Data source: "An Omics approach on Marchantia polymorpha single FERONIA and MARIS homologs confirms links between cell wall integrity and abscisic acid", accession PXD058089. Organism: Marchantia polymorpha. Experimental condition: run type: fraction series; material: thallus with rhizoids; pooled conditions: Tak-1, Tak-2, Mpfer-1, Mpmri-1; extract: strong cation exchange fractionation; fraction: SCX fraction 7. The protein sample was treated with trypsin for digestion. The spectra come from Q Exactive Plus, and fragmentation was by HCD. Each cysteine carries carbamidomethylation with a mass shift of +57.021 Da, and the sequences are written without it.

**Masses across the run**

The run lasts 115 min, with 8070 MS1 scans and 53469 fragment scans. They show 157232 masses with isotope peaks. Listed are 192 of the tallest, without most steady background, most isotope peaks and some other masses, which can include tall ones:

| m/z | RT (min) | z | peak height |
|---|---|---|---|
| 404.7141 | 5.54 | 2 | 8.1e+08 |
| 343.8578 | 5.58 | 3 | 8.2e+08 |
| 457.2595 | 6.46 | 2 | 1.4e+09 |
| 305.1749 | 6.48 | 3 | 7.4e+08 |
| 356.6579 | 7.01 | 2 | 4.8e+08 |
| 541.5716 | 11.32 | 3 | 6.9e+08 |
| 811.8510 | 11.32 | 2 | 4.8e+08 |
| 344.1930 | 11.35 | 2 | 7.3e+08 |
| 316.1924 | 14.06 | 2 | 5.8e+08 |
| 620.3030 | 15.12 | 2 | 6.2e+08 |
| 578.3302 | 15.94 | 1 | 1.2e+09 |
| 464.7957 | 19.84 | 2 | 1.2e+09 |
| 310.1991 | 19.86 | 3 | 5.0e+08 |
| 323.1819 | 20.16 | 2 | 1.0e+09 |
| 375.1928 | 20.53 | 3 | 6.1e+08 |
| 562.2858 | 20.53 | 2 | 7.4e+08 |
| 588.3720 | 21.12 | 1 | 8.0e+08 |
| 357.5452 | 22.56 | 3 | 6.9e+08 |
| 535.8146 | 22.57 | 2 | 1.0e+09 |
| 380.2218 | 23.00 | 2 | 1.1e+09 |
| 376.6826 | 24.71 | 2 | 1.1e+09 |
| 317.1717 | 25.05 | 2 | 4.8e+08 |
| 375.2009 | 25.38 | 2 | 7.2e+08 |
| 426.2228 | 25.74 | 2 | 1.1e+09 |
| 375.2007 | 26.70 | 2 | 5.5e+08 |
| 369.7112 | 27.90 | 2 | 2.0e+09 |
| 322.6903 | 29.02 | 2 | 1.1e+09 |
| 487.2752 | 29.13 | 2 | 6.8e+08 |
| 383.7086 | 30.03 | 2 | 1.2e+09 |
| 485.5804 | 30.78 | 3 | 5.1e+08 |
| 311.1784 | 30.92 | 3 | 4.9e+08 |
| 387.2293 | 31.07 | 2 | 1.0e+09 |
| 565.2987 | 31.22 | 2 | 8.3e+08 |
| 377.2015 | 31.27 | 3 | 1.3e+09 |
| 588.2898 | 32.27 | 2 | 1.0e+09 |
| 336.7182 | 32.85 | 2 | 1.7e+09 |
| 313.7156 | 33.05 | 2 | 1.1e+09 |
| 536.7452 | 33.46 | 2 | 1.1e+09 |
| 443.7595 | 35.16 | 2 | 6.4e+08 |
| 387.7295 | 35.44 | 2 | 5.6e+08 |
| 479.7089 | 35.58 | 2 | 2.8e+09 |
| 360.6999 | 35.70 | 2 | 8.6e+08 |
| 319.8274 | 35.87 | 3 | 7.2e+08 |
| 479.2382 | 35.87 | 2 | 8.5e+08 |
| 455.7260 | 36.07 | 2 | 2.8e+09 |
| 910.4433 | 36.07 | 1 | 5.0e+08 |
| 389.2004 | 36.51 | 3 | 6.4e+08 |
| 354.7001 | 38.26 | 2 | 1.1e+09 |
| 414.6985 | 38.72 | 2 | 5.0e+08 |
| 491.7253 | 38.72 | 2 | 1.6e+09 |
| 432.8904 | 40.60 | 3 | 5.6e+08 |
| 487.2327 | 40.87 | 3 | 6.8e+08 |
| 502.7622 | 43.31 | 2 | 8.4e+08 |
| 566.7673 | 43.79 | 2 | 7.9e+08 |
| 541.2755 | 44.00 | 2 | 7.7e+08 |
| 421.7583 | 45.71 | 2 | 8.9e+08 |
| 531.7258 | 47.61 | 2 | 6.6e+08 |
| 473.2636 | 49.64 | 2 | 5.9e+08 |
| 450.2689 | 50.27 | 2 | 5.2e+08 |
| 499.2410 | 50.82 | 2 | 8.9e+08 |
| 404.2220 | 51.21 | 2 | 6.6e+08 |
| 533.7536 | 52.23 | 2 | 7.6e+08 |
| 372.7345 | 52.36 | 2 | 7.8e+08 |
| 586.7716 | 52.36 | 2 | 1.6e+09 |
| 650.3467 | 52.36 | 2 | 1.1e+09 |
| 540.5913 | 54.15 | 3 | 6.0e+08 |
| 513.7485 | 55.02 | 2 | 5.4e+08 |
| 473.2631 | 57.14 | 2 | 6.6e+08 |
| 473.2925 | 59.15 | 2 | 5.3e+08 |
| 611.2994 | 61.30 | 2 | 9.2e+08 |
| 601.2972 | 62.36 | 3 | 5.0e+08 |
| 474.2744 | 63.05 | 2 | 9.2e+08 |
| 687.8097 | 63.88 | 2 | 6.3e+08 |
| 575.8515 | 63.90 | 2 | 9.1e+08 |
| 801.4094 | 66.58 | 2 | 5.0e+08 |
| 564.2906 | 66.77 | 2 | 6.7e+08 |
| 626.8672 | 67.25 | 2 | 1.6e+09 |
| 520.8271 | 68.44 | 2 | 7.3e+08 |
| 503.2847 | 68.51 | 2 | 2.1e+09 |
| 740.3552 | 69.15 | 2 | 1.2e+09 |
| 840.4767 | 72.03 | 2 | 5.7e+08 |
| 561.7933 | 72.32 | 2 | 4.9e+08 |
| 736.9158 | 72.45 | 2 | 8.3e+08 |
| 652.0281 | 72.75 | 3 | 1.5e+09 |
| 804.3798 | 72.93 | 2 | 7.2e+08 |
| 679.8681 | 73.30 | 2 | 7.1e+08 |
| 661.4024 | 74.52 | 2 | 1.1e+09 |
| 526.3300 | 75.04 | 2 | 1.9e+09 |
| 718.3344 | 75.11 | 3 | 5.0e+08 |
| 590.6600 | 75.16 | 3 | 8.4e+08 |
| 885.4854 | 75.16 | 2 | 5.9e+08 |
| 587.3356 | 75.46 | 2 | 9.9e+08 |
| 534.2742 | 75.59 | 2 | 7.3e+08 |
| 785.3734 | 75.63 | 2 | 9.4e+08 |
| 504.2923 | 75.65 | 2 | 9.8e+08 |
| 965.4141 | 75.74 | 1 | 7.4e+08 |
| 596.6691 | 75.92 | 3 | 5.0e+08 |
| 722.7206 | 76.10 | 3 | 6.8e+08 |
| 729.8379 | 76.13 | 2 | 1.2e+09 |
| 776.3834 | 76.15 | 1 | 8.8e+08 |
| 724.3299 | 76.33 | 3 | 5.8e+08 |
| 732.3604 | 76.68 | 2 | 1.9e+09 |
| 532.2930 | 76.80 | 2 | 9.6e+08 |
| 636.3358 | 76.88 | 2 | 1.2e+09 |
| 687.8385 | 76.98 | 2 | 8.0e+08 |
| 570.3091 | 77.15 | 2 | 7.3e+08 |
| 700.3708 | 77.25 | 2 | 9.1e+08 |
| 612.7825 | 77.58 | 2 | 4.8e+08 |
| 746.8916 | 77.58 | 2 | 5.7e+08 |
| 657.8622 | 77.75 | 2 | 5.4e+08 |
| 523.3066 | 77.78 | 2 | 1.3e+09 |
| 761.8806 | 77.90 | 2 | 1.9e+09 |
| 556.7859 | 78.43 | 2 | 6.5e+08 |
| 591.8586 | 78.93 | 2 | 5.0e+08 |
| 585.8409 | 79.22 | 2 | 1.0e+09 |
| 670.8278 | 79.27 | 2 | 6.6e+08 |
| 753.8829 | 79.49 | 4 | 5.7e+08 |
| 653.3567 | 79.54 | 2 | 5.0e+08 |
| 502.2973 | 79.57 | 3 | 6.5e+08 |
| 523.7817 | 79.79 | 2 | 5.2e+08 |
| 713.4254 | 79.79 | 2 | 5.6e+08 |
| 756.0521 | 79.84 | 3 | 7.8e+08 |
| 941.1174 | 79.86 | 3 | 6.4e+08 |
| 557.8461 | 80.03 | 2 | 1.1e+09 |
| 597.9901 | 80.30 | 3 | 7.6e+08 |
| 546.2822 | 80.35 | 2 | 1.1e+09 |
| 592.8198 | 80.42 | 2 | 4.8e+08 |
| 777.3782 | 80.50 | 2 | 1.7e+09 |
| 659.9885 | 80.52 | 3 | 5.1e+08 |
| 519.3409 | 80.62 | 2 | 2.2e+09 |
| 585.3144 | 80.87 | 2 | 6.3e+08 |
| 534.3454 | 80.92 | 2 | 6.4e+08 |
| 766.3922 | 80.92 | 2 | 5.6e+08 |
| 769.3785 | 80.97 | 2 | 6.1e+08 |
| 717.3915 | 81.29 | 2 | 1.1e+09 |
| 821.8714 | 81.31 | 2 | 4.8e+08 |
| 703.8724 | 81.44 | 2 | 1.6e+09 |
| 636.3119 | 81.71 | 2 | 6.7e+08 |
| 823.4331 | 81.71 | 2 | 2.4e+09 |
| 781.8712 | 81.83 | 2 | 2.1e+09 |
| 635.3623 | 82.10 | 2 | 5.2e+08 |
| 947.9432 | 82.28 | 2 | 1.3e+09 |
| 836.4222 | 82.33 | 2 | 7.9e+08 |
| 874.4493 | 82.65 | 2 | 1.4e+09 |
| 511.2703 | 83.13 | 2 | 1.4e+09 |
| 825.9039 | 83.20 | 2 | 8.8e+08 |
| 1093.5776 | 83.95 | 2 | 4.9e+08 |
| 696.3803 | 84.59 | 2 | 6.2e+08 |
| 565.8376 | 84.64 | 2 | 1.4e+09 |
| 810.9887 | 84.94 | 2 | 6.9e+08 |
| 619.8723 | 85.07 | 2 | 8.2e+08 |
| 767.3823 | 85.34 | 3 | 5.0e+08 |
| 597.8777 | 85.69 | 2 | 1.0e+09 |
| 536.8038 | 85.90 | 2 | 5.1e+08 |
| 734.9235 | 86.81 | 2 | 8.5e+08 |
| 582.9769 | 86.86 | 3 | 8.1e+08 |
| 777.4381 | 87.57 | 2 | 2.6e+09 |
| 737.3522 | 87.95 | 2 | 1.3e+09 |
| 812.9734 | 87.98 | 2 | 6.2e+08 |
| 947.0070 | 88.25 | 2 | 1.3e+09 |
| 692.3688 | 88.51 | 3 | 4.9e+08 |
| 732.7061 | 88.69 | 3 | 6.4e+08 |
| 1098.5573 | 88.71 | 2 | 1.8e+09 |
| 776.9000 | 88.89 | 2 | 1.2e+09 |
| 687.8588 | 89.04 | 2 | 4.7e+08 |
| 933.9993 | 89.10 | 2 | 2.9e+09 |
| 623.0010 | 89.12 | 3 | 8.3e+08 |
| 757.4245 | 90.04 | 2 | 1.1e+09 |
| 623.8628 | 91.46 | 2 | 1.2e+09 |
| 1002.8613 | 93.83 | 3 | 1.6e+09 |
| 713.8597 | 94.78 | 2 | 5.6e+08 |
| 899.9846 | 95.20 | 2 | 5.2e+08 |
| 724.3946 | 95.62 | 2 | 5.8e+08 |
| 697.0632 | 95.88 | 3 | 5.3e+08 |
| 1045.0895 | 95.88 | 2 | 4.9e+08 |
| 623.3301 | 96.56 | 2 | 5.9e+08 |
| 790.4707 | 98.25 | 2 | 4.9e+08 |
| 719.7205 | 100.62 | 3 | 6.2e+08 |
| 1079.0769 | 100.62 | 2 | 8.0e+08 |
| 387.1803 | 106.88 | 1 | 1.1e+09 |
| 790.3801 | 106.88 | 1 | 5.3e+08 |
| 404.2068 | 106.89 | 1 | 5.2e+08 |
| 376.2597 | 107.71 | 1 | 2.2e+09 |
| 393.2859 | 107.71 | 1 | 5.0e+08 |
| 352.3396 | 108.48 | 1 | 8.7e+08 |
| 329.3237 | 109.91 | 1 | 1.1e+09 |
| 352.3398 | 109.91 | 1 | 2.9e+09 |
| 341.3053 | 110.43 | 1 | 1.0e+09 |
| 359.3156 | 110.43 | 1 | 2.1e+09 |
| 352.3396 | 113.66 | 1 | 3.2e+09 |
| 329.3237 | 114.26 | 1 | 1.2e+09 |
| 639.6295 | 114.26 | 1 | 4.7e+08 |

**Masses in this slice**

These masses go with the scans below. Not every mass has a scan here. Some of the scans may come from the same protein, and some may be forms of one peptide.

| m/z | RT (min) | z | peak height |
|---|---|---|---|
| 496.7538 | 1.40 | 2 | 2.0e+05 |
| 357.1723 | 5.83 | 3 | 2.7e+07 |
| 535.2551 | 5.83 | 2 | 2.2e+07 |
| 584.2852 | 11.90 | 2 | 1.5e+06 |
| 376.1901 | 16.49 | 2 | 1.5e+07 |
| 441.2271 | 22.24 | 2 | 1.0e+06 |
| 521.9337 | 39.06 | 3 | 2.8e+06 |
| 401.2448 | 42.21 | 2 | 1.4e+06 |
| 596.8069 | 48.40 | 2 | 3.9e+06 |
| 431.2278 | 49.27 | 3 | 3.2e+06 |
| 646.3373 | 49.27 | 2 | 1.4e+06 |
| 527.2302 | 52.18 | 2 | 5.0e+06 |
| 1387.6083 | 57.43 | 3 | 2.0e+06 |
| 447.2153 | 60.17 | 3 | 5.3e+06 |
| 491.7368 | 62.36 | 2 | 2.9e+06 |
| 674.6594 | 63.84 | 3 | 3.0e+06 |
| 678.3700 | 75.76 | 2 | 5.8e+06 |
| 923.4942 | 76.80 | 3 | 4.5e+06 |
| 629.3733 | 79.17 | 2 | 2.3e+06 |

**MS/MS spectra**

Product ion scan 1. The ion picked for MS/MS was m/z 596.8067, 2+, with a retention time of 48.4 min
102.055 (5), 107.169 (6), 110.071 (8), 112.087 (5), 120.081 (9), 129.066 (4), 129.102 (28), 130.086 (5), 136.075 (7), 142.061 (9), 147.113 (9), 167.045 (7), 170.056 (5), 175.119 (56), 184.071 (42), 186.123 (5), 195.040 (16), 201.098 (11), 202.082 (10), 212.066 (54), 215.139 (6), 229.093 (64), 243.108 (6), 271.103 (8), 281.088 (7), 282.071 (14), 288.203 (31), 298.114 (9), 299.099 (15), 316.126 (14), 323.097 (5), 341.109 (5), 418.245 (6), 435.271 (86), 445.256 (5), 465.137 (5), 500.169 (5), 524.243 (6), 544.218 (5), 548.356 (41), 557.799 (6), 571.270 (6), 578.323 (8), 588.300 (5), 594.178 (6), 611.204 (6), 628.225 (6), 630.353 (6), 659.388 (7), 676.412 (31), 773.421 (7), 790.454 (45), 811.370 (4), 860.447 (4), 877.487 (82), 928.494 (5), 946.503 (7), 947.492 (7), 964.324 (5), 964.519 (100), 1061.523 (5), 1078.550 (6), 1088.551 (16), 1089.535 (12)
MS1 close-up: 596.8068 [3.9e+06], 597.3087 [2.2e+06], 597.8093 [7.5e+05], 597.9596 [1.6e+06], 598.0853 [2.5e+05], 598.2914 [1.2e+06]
First choice: NNSSNQIFLR (confident)
Protein: Vesicle tethering protein Uso1/P115-like head domain-containing protein (AXG93_4123s1160, A0A176WL33)
Identified fragments: {"y1 +R": 175.119, "y2 +L": 288.203, "y3 +F": 435.271, "y4 +I": 548.356, "y5 +Q": 676.412, "y6 +N": 790.454, "y7 +S": 877.487, "y8 +S": 964.519, "b2 +NN": 229.093, "b3 +S": 316.126, "y3-17": 418.245, "y5-17": 659.388, "y6-17": 773.421, "y8-18": 946.503, "y8-17": 947.492, "b2-17": 212.066, "b3-18": 298.114, "b3-17": 299.099, "b5-17": 500.169, "b6-17": 628.225, "a2": 201.098, "NS-18 internal": 184.071, "NS internal": 202.082, "NQ internal": 243.108, "immonium R-17": 112.087, "immonium F": 120.081}

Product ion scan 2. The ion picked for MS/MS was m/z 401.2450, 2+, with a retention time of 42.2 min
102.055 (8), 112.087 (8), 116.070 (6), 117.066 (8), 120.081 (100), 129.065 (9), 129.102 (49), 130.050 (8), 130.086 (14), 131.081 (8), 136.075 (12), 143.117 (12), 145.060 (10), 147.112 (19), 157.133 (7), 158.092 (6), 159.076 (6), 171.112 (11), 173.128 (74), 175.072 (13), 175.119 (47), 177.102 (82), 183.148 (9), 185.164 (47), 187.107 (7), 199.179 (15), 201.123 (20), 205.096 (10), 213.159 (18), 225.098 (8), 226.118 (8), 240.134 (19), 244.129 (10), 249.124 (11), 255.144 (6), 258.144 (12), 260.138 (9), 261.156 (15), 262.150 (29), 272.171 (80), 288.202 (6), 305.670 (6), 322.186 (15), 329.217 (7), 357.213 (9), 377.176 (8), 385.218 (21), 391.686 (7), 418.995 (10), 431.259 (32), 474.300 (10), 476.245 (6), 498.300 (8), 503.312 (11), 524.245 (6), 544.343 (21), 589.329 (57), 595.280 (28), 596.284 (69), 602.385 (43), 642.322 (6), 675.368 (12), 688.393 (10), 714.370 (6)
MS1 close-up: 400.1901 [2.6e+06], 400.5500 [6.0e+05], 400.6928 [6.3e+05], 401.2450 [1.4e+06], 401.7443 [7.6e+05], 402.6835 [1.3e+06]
First choice: VLLVDSR (unlikely) / VILVDSR (unlikely) / IVDVISR (unlikely) / GSLIGINK (unlikely)
Protein: Fucosyltransferase (MARPO_0055s0022, A0A2R6WV58), if the peptide is right
Identified fragments (best match): {"y1 +R": 175.119, "y2 +S": 262.150, "y3 +D": 377.176, "y4 +V": 476.245, "y5 +L": 589.329, "b2 +VL": 213.159, "y1-17": 158.092, "a2": 185.164, "immonium R-17": 112.087}

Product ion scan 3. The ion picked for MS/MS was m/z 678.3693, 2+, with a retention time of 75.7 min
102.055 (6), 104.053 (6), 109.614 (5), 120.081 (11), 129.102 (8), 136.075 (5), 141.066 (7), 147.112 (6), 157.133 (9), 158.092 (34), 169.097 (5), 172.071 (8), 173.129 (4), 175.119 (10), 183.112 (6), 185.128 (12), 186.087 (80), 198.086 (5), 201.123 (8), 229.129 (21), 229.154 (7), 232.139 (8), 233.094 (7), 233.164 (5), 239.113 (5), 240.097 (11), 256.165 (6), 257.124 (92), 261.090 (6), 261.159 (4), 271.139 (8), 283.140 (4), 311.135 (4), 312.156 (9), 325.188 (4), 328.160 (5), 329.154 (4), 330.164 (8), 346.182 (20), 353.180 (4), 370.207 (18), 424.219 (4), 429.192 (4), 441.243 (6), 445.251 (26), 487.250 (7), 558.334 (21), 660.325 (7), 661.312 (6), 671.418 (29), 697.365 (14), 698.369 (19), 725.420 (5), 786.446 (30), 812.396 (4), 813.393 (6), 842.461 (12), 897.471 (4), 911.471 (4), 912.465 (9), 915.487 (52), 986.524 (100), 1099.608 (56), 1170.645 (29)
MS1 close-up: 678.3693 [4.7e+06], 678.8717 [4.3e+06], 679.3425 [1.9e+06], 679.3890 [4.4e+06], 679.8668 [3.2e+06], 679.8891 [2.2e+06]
First choice: NAALAEDLLVNGR (confident)
Protein: Vesicle tethering protein Uso1/P115-like head domain-containing protein (AXG93_4123s1160, A0A176WL33)
Identified fragments: {"y1 +R": 175.119, "y2 +G": 232.139, "y3 +N": 346.182, "y4 +V": 445.251, "y5 +L": 558.334, "y6 +L": 671.418, "y7 +D": 786.446, "y8 +E": 915.487, "y9 +A": 986.524, "y10 +L": 1099.608, "y11 +A": 1170.645, "b2 +NA": 186.087, "b3 +A": 257.124, "b4 +L": 370.207, "b5 +A": 441.243, "y3-17": 329.154, "y8-18": 897.471, "b3-18": 239.113, "b3-17": 240.097, "b4-17": 353.180, "b5-17": 424.219, "a2": 158.092, "a3": 229.129, "AL-28 internal": 157.133, "NG internal": 172.071, "AL internal": 185.128, "AAL internal": 256.165, "VNG internal": 271.139, "immonium E": 102.055}

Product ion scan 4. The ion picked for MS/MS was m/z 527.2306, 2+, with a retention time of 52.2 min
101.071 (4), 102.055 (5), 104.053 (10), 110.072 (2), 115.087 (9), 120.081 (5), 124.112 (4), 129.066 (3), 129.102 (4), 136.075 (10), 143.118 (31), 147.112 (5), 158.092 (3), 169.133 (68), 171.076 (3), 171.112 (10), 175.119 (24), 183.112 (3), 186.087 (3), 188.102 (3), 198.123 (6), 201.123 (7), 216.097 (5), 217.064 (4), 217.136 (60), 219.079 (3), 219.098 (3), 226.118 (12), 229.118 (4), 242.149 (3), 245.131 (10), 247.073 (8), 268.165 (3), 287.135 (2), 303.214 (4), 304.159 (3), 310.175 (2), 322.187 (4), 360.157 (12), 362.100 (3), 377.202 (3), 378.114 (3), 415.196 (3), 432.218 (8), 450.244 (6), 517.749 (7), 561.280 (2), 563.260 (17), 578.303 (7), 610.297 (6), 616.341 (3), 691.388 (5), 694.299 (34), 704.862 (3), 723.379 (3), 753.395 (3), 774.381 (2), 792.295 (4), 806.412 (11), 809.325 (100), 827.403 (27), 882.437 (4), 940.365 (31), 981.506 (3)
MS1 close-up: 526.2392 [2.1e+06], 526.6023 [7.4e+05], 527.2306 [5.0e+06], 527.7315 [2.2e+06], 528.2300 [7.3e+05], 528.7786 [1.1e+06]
First choice: LMDMMQER (confident)
Protein: Vesicle tethering protein Uso1/P115-like head domain-containing protein (AXG93_4123s1160, A0A176WL33)
Identified fragments: {"y1 +R": 175.119, "y2 +E": 304.159, "y3 +Q": 432.218, "y4 +M": 563.260, "y5 +M": 694.299, "y6 +D": 809.325, "y7 +M": 940.365, "b2 +LM": 245.131, "b3 +D": 360.157, "y1-17": 158.092, "y2-17": 287.135, "y3-17": 415.196, "y6-17": 792.295, "a2": 217.136, "MD-28 internal": 219.079, "MD internal": 247.073, "MDM internal": 378.114, "immonium Q": 101.071, "immonium E": 102.055, "immonium M": 104.053}

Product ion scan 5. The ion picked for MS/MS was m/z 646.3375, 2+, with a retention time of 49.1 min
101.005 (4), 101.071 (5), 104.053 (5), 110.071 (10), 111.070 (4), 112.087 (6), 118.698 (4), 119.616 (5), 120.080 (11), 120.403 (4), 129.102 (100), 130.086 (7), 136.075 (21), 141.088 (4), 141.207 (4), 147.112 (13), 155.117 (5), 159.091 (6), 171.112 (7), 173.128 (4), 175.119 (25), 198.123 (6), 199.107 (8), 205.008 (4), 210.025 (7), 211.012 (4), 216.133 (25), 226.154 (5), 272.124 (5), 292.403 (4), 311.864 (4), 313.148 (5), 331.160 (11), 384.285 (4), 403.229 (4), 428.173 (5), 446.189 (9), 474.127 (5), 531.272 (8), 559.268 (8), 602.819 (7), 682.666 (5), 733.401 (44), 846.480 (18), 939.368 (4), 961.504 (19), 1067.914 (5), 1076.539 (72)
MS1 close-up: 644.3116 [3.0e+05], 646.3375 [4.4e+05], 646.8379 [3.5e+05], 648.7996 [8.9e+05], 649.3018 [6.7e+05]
First choice: SKDDISCIVVR (confident)
Protein: protein-serine/threonine phosphatase (AXG93_1054s1280, A0A176WP33)
Identified fragments: {"y1 +R": 175.119, "y6": 733.401, "y7 +I": 846.480, "y8 +D": 961.504, "y9 +D": 1076.539, "y10^2 +K": 602.819, "b2 +SK": 216.133, "b3 +D": 331.160, "b4 +D": 446.189, "b5 +I": 559.268, "b2-18": 198.123, "b2-17": 199.107, "b3-18": 313.148, "b4-18": 428.173, "a5": 531.272, "immonium R-17": 112.087}

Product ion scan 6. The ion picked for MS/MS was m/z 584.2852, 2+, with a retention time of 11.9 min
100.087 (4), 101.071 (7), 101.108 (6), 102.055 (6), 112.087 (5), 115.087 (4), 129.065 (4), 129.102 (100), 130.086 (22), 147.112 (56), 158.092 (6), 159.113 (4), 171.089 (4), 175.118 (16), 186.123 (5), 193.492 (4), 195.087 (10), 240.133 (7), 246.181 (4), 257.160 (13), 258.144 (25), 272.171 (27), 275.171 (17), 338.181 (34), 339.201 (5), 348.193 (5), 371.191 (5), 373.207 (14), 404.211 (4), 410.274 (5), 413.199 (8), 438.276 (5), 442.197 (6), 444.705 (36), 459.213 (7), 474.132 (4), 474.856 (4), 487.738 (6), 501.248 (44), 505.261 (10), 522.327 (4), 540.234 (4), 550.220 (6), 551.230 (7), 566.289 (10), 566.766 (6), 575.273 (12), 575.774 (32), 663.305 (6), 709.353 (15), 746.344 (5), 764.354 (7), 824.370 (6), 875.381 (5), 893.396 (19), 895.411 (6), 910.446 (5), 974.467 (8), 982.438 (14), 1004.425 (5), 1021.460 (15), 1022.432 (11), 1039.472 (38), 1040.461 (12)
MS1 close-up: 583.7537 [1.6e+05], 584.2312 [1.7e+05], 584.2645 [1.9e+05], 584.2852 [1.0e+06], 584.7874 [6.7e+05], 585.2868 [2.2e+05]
First choice: KGSADGFTEQK (confident)
Protein: Vesicle tethering protein Uso1/P115-like head domain-containing protein (AXG93_4123s1160, A0A176WL33)
Identified fragments: {"y1 +K": 147.112, "y2 +Q": 275.171, "y3 +E": 404.211, "y4 +T": 505.261, "y6 +GF": 709.353, "y7 +D": 824.370, "y8 +A": 895.411, "y9 +S": 982.438, "y10 +G": 1039.472, "b2 +KG": 186.123, "b5 +SAD": 459.213, "b7 +GF": 663.305, "b8 +T": 764.354, "b9 +E": 893.396, "b10 +Q": 1021.460, "y1-18": 129.102, "y1-17": 130.086, "y2-18": 257.160, "y2-17": 258.144, "y10-17": 1022.432, "b5-17": 442.197, "b8-18": 746.344, "b9-18": 875.381, "b10-17": 1004.425, "a1": 101.108, "p-18^2": 575.273, "p-17^2": 575.774, "immonium Q": 101.071, "immonium E": 102.055}

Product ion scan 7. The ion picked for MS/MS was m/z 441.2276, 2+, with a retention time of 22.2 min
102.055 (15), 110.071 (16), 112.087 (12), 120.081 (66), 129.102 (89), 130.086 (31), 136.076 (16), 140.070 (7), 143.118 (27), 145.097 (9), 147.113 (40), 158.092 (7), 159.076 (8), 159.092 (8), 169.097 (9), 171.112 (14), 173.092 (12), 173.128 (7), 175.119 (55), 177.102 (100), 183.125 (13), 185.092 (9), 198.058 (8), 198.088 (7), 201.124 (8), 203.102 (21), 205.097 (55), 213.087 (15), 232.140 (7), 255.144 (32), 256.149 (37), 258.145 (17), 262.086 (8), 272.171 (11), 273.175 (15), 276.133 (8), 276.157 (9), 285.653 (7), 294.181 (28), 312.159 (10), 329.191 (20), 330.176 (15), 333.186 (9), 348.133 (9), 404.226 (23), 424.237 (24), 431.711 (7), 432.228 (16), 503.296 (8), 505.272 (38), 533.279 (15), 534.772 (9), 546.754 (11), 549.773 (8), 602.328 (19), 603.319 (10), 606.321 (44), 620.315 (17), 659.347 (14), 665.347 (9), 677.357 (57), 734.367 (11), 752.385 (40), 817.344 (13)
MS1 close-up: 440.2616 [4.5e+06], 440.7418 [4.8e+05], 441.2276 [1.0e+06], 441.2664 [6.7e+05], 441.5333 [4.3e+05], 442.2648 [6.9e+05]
First choice: GFATTAASR (confident)
Protein: PH domain-containing protein (AXG93_4448s1250, A0A176VD23)
Identified fragments: {"y1 +R": 175.119, "y3 +AS": 333.186, "y4 +A": 404.226, "y5 +T": 505.272, "y6 +T": 606.321, "y7 +A": 677.357, "b2 +GF": 205.097, "b3 +A": 276.133, "y1-17": 158.092, "y7-18": 659.347, "y7-18^2": 330.176, "a2": 177.102, "immonium R-17": 112.087, "immonium F": 120.081}

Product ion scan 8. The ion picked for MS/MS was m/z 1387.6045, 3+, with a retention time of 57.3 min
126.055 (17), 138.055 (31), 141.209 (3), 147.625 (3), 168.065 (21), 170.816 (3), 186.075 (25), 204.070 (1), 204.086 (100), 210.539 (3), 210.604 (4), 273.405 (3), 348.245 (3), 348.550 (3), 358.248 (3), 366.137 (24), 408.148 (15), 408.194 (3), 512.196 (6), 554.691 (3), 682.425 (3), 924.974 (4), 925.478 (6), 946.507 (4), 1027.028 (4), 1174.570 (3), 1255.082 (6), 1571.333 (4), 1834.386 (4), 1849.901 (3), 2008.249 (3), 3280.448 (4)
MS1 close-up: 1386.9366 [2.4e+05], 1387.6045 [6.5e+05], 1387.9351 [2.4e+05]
First choice: unassigned

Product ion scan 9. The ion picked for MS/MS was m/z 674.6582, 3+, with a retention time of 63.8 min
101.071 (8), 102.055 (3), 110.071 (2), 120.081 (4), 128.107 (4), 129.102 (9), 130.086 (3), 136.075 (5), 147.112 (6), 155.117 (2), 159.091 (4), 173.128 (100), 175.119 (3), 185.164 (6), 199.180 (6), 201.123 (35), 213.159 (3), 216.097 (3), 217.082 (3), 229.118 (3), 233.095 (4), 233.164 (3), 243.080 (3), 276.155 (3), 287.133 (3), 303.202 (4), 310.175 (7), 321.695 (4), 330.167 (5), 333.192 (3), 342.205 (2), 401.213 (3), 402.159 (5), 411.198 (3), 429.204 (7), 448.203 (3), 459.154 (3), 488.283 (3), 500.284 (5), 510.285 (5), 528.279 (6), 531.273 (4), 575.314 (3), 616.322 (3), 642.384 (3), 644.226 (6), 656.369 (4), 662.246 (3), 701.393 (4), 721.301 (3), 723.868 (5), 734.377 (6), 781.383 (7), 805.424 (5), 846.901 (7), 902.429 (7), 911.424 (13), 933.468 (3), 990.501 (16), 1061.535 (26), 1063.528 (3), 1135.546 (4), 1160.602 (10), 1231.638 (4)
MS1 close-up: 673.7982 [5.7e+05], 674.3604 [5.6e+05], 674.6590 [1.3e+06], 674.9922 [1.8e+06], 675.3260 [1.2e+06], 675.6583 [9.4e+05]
First choice: TVEMDTNAVAGQASHSLYK (confident)
Protein: GTP diphosphokinase (AXG93_291s1140, A0A176VHD3)
Identified fragments: {"y1 +K": 147.112, "y2 +Y": 310.175, "y4 +SL": 510.285, "y6 +SH": 734.377, "y7 +A": 805.424, "y8 +Q": 933.468, "y9 +G": 990.501, "y10 +A": 1061.535, "y10^2": 531.273, "y11 +V": 1160.602, "y12 +A": 1231.638, "y12^2": 616.322, "y14^2 +TN": 723.868, "y15^2 +D": 781.383, "y16^2 +M": 846.901, "y17^2 +E": 911.424, "b2 +TV": 201.123, "b3 +E": 330.167, "y1-18": 129.102, "y1-17": 130.086, "a2": 173.128, "TN internal": 216.097, "DT internal": 217.082, "VE internal": 229.118, "TNA internal": 287.133, "DTNA internal": 402.159, "immonium Q": 101.071, "immonium E": 102.055, "immonium H": 110.071, "immonium Y": 136.075}

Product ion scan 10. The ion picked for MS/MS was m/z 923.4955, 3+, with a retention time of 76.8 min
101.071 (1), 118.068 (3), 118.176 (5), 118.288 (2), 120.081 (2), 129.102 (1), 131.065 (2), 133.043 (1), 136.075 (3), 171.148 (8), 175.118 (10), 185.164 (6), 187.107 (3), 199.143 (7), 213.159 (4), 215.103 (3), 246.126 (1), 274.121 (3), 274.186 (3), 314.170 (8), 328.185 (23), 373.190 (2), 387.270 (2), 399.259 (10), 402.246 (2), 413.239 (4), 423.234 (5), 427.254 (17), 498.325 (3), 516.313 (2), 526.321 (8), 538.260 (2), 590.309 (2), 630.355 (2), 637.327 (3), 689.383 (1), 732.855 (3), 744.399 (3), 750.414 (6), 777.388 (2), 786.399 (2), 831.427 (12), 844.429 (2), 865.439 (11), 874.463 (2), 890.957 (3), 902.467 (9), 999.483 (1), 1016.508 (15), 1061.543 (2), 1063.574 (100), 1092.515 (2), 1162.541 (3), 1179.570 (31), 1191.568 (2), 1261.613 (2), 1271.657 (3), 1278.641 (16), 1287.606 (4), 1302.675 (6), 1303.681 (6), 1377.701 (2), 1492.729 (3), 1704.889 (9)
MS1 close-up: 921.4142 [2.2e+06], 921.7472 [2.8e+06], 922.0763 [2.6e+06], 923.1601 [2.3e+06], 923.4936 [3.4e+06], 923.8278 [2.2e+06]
First choice: unassigned

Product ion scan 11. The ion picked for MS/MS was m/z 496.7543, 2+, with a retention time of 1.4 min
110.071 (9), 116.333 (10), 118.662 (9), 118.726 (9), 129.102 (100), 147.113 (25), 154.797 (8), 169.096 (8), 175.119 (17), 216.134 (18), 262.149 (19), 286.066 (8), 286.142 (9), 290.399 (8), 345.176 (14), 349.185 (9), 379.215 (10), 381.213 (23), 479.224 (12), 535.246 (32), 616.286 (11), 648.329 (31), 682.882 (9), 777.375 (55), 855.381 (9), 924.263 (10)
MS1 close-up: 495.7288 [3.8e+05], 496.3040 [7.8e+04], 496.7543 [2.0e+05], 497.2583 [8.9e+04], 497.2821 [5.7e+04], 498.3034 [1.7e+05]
First choice: SKEIGSESR (probable)
Protein: GTP diphosphokinase (AXG93_291s1140, A0A176VHD3)
Identified fragments: {"y1 +R": 175.119, "y2 +S": 262.149, "y5 +GSE": 535.246, "y6 +I": 648.329, "y7 +E": 777.375, "b2 +SK": 216.134, "b3 +E": 345.176}

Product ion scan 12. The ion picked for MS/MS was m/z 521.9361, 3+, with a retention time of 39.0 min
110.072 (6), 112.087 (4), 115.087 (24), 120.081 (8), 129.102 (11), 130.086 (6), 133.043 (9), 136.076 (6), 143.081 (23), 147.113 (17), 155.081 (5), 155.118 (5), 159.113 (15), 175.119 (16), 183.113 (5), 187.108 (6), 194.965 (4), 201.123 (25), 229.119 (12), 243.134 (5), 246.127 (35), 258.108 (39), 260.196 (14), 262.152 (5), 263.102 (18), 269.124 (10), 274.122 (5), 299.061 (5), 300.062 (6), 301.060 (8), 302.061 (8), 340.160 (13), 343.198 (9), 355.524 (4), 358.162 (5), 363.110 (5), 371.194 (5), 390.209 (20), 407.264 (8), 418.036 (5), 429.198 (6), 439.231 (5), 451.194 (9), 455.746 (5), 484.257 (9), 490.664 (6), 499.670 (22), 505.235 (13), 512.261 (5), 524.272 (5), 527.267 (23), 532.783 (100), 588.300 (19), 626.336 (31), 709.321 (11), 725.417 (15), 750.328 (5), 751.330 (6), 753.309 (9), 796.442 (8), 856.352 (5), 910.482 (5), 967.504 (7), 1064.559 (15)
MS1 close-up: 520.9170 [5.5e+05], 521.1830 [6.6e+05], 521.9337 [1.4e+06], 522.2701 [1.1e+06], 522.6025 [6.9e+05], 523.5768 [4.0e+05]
First choice: AADLEPGNAVVHQSR (confident)
Protein: GTP diphosphokinase (AXG93_291s1140, A0A176VHD3)
Identified fragments: {"y1 +R": 175.119, "y2 +S": 262.152, "y3 +Q": 390.209, "y4 +H": 527.267, "y5 +V": 626.336, "y7 +AV": 796.442, "y8 +N": 910.482, "y8^2": 455.746, "y9 +G": 967.504, "y9^2": 484.257, "y10 +P": 1064.559, "y10^2": 532.783, "b2 +AA": 143.081, "b3 +D": 258.108, "b4 +L": 371.194, "y10-17^2": 524.272, "y11-18^2": 588.300, "b8-17": 751.330, "a2": 115.087, "a4": 343.198, "PG internal": 155.081, "DL-28 internal": 201.123, "DL internal": 229.119, "LE internal": 243.134, "PGN internal": 269.124, "PGNA internal": 340.160, "DLE internal": 358.162, "ADLE internal": 429.198, "PGNAV internal": 439.231, "immonium H": 110.072, "immonium R-17": 112.087}

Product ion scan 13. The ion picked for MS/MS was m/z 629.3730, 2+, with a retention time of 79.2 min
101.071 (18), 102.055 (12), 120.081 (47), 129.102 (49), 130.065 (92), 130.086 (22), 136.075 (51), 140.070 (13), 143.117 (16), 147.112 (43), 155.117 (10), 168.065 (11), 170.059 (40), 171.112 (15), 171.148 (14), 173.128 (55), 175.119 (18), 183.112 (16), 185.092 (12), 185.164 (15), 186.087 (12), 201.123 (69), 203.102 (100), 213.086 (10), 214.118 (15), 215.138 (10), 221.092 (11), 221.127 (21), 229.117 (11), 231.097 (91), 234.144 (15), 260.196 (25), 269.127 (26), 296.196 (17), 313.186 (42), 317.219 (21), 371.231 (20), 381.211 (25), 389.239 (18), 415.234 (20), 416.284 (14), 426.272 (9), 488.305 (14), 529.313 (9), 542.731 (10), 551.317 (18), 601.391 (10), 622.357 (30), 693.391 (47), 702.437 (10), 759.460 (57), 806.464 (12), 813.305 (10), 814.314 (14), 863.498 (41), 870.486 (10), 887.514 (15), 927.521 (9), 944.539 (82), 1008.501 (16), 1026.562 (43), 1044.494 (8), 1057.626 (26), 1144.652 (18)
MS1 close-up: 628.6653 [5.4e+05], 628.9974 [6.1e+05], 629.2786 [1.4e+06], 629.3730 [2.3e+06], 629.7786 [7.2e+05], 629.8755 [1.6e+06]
First choice: LSLGQGTLVELK (confident)
Protein: ACT domain-containing protein (AXG93_1040s1160, A0A176VGD7)
Identified fragments: {"y1 +K": 147.112, "y2 +L": 260.196, "y3 +E": 389.239, "y4 +V": 488.305, "y5 +L": 601.391, "y6 +T": 702.437, "y7 +G": 759.460, "y8 +Q": 887.514, "y9 +G": 944.539, "y10 +L": 1057.626, "y10^2": 529.313, "y11 +S": 1144.652, "b2 +LS": 201.123, "b4 +LG": 371.231, "y1-18": 129.102, "y1-17": 130.086, "y8-17": 870.486, "y9-17": 927.521, "b2-18": 183.112, "b3-18": 296.196, "a2": 173.128, "immonium Q": 101.071, "immonium E": 102.055}
Looks chimeric with: TEYGLAAGIFSK, 2+, precursor 628.83. Ions: b2 231.097, y2 234.144, y3 381.211, y5 551.317, y6 622.357, y7 693.391, y9 863.498, y10 1026.562

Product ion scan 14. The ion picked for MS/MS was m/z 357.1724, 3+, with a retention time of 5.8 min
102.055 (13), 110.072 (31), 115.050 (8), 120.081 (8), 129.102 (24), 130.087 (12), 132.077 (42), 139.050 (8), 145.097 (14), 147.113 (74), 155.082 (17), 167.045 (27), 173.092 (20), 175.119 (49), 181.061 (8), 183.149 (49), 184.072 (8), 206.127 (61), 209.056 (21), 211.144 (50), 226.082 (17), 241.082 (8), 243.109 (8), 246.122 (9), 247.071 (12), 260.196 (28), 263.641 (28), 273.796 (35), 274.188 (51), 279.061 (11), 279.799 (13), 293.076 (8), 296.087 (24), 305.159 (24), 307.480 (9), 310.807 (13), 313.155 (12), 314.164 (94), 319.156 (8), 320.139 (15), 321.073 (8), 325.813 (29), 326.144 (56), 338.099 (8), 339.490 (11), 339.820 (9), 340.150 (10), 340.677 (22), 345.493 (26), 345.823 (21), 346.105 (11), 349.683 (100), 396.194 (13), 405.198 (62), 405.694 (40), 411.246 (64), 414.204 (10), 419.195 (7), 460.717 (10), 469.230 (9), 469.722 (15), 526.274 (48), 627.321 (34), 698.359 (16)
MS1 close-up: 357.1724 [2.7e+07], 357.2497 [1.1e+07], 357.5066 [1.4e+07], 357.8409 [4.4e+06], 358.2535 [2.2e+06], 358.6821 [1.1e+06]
First choice: NQEATDHVR (confident)
Protein: protein-serine/threonine phosphatase (AXG93_1054s1280, A0A176WP33)
Identified fragments: {"y1 +R": 175.119, "y2 +V": 274.188, "y3 +H": 411.246, "y3^2": 206.127, "y4 +D": 526.274, "y4^2": 263.641, "y5 +T": 627.321, "y5^2": 314.164, "y6 +A": 698.359, "y6^2": 349.683, "y7^2 +E": 414.204, "y8^3 +Q": 319.156, "b2 +NQ": 243.109, "y5-18^2": 305.159, "y6-18^2": 340.677, "y7-18^2": 405.198, "y7-17^2": 405.694, "y8-18^2": 469.230, "y8-17^2": 469.722, "b2-17": 226.082, "AT-28 internal": 145.097, "AT-18 internal": 155.082, "AT internal": 173.092, "immonium E": 102.055, "immonium H": 110.072}

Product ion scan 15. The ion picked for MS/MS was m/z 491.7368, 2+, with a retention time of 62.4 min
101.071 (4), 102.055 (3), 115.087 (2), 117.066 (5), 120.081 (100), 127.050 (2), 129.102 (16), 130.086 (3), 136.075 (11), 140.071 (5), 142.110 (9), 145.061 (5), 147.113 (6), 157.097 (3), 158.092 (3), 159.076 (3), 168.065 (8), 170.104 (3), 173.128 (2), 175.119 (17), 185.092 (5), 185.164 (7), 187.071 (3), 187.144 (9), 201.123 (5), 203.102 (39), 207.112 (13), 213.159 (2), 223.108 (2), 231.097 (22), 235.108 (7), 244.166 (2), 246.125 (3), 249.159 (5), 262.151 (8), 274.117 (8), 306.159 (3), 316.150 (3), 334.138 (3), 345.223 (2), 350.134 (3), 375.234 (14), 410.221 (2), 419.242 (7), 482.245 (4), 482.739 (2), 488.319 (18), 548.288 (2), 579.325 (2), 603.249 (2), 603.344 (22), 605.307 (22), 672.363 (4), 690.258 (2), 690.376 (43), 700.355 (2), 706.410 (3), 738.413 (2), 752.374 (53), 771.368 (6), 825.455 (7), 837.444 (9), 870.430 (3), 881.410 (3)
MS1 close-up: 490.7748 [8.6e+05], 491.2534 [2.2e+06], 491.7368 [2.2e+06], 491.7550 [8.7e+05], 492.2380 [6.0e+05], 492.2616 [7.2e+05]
First choice: TEFGELMR (confident)
Protein: mRNA cap guanine-N(7) methyltransferase (Mp_6g06920, A0AAF6BPB4)
Identified fragments: {"y1 +R": 175.119, "y2 +M": 306.159, "y3 +L": 419.242, "y4 +E": 548.288, "y5 +G": 605.307, "y6 +F": 752.374, "y7 +E": 881.410, "b2 +TE": 231.097, "y1-17": 158.092, "a2": 203.102, "GE-28 internal": 159.076, "GE internal": 187.071, "EFG internal": 334.138, "immonium E": 102.055, "immonium F": 120.081}
Looks chimeric with: GSFSDIISR, 2+, precursor 491.25. Ions: b2 145.061, y2 262.151, y3 375.234, y4 488.319, y5 603.344, y6 690.376, y7 837.444

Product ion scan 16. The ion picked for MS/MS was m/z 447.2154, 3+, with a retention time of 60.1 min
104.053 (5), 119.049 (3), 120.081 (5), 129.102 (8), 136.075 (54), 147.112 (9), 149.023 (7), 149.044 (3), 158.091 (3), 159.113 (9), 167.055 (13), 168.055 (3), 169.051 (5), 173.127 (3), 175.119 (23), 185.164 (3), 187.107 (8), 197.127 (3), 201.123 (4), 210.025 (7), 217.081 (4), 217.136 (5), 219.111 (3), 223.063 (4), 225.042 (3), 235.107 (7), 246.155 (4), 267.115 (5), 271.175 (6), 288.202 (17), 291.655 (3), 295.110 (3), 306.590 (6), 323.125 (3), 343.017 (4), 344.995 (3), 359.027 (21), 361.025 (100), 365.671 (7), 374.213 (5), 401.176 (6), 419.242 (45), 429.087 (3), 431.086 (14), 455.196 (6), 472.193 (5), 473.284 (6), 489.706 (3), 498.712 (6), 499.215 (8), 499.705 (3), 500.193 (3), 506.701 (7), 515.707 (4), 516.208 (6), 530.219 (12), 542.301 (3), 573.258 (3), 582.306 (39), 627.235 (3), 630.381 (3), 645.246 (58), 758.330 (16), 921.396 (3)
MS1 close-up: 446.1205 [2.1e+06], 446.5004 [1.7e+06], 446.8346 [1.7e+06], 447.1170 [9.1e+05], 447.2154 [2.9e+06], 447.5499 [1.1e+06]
First choice: DEREDIYMIR (confident)
Protein: Vesicle tethering protein Uso1/P115-like head domain-containing protein (AXG93_4123s1160, A0A176WL33)
Identified fragments: {"y1 +R": 175.119, "y2 +I": 288.202, "y3 +M": 419.242, "y4 +Y": 582.306, "y4^2": 291.655, "b3 +DER": 401.176, "b4 +E": 530.219, "b5 +D": 645.246, "b5^2": 323.125, "b6 +I": 758.330, "b7 +Y": 921.396, "y1-17": 158.091, "y2-17": 271.175, "b5-18": 627.235, "a2": 217.081, "YM-28 internal": 267.115, "YM internal": 295.110, "immonium M": 104.053, "immonium Y": 136.075}

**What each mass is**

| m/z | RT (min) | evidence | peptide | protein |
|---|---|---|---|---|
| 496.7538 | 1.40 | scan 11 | SKEIGSESR | GTP diphosphokinase (A0A176VHD3) |
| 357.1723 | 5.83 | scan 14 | NQEATDHVR | protein-serine/threonine phosphatase (A0A176WP33) |
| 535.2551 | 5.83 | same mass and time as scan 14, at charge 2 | NQEATDHVR | protein-serine/threonine phosphatase (A0A176WP33) |
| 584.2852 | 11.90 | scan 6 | KGSADGFTEQK | Vesicle tethering protein Uso1/P115-like head domain-containing protein (A0A176WL33) |
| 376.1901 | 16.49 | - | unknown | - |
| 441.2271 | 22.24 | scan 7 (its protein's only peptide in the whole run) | GFATTAASR | PH domain-containing protein (A0A176VD23) (rests on one peptide) |
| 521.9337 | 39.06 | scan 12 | AADLEPGNAVVHQSR | GTP diphosphokinase (A0A176VHD3) |
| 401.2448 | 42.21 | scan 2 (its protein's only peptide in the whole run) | VLLVDSR (only a guess) | Fucosyltransferase (A0A2R6WV58), if the peptide is right (rests on one peptide) |
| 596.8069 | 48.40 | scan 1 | NNSSNQIFLR | Vesicle tethering protein Uso1/P115-like head domain-containing protein (A0A176WL33) |
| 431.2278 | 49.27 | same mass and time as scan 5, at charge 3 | SKDDISCIVVR | protein-serine/threonine phosphatase (A0A176WP33) |
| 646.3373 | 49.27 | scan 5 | SKDDISCIVVR | protein-serine/threonine phosphatase (A0A176WP33) |
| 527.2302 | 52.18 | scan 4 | LMDMMQER | Vesicle tethering protein Uso1/P115-like head domain-containing protein (A0A176WL33) |
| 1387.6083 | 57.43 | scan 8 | unknown | - |
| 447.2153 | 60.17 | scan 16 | DEREDIYMIR | Vesicle tethering protein Uso1/P115-like head domain-containing protein (A0A176WL33) |
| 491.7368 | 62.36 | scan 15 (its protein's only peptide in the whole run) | TEFGELMR | mRNA cap guanine-N(7) methyltransferase (A0AAF6BPB4) (rests on one peptide) |
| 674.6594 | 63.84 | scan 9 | TVEMDTNAVAGQASHSLYK | GTP diphosphokinase (A0A176VHD3) |
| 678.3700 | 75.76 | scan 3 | NAALAEDLLVNGR | Vesicle tethering protein Uso1/P115-like head domain-containing protein (A0A176WL33) |
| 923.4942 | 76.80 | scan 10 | unknown | - |
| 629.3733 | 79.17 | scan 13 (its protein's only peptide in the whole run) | LSLGQGTLVELK | ACT domain-containing protein (A0A176VGD7) (rests on one peptide) |

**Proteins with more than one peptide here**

- Scans 1, 3, 4, 6 and 16: 5 peptides of Vesicle tethering protein Uso1/P115-like head domain-containing protein (AXG93_4123s1160, A0A176WL33). These scans cover residues 121-130, 217-224, 287-296, 312-322 and 809-821 of its 993 residues.
- Scans 5 and 14: 2 peptides of protein-serine/threonine phosphatase (AXG93_1054s1280, A0A176WP33). These scans cover residues 440-448 and 469-479 of its 481 residues.
- Scans 9, 11 and 12: 3 peptides of GTP diphosphokinase (AXG93_291s1140, A0A176VHD3). These scans cover residues 698-716, 1161-1175 and 1447-1455 of its 1469 residues.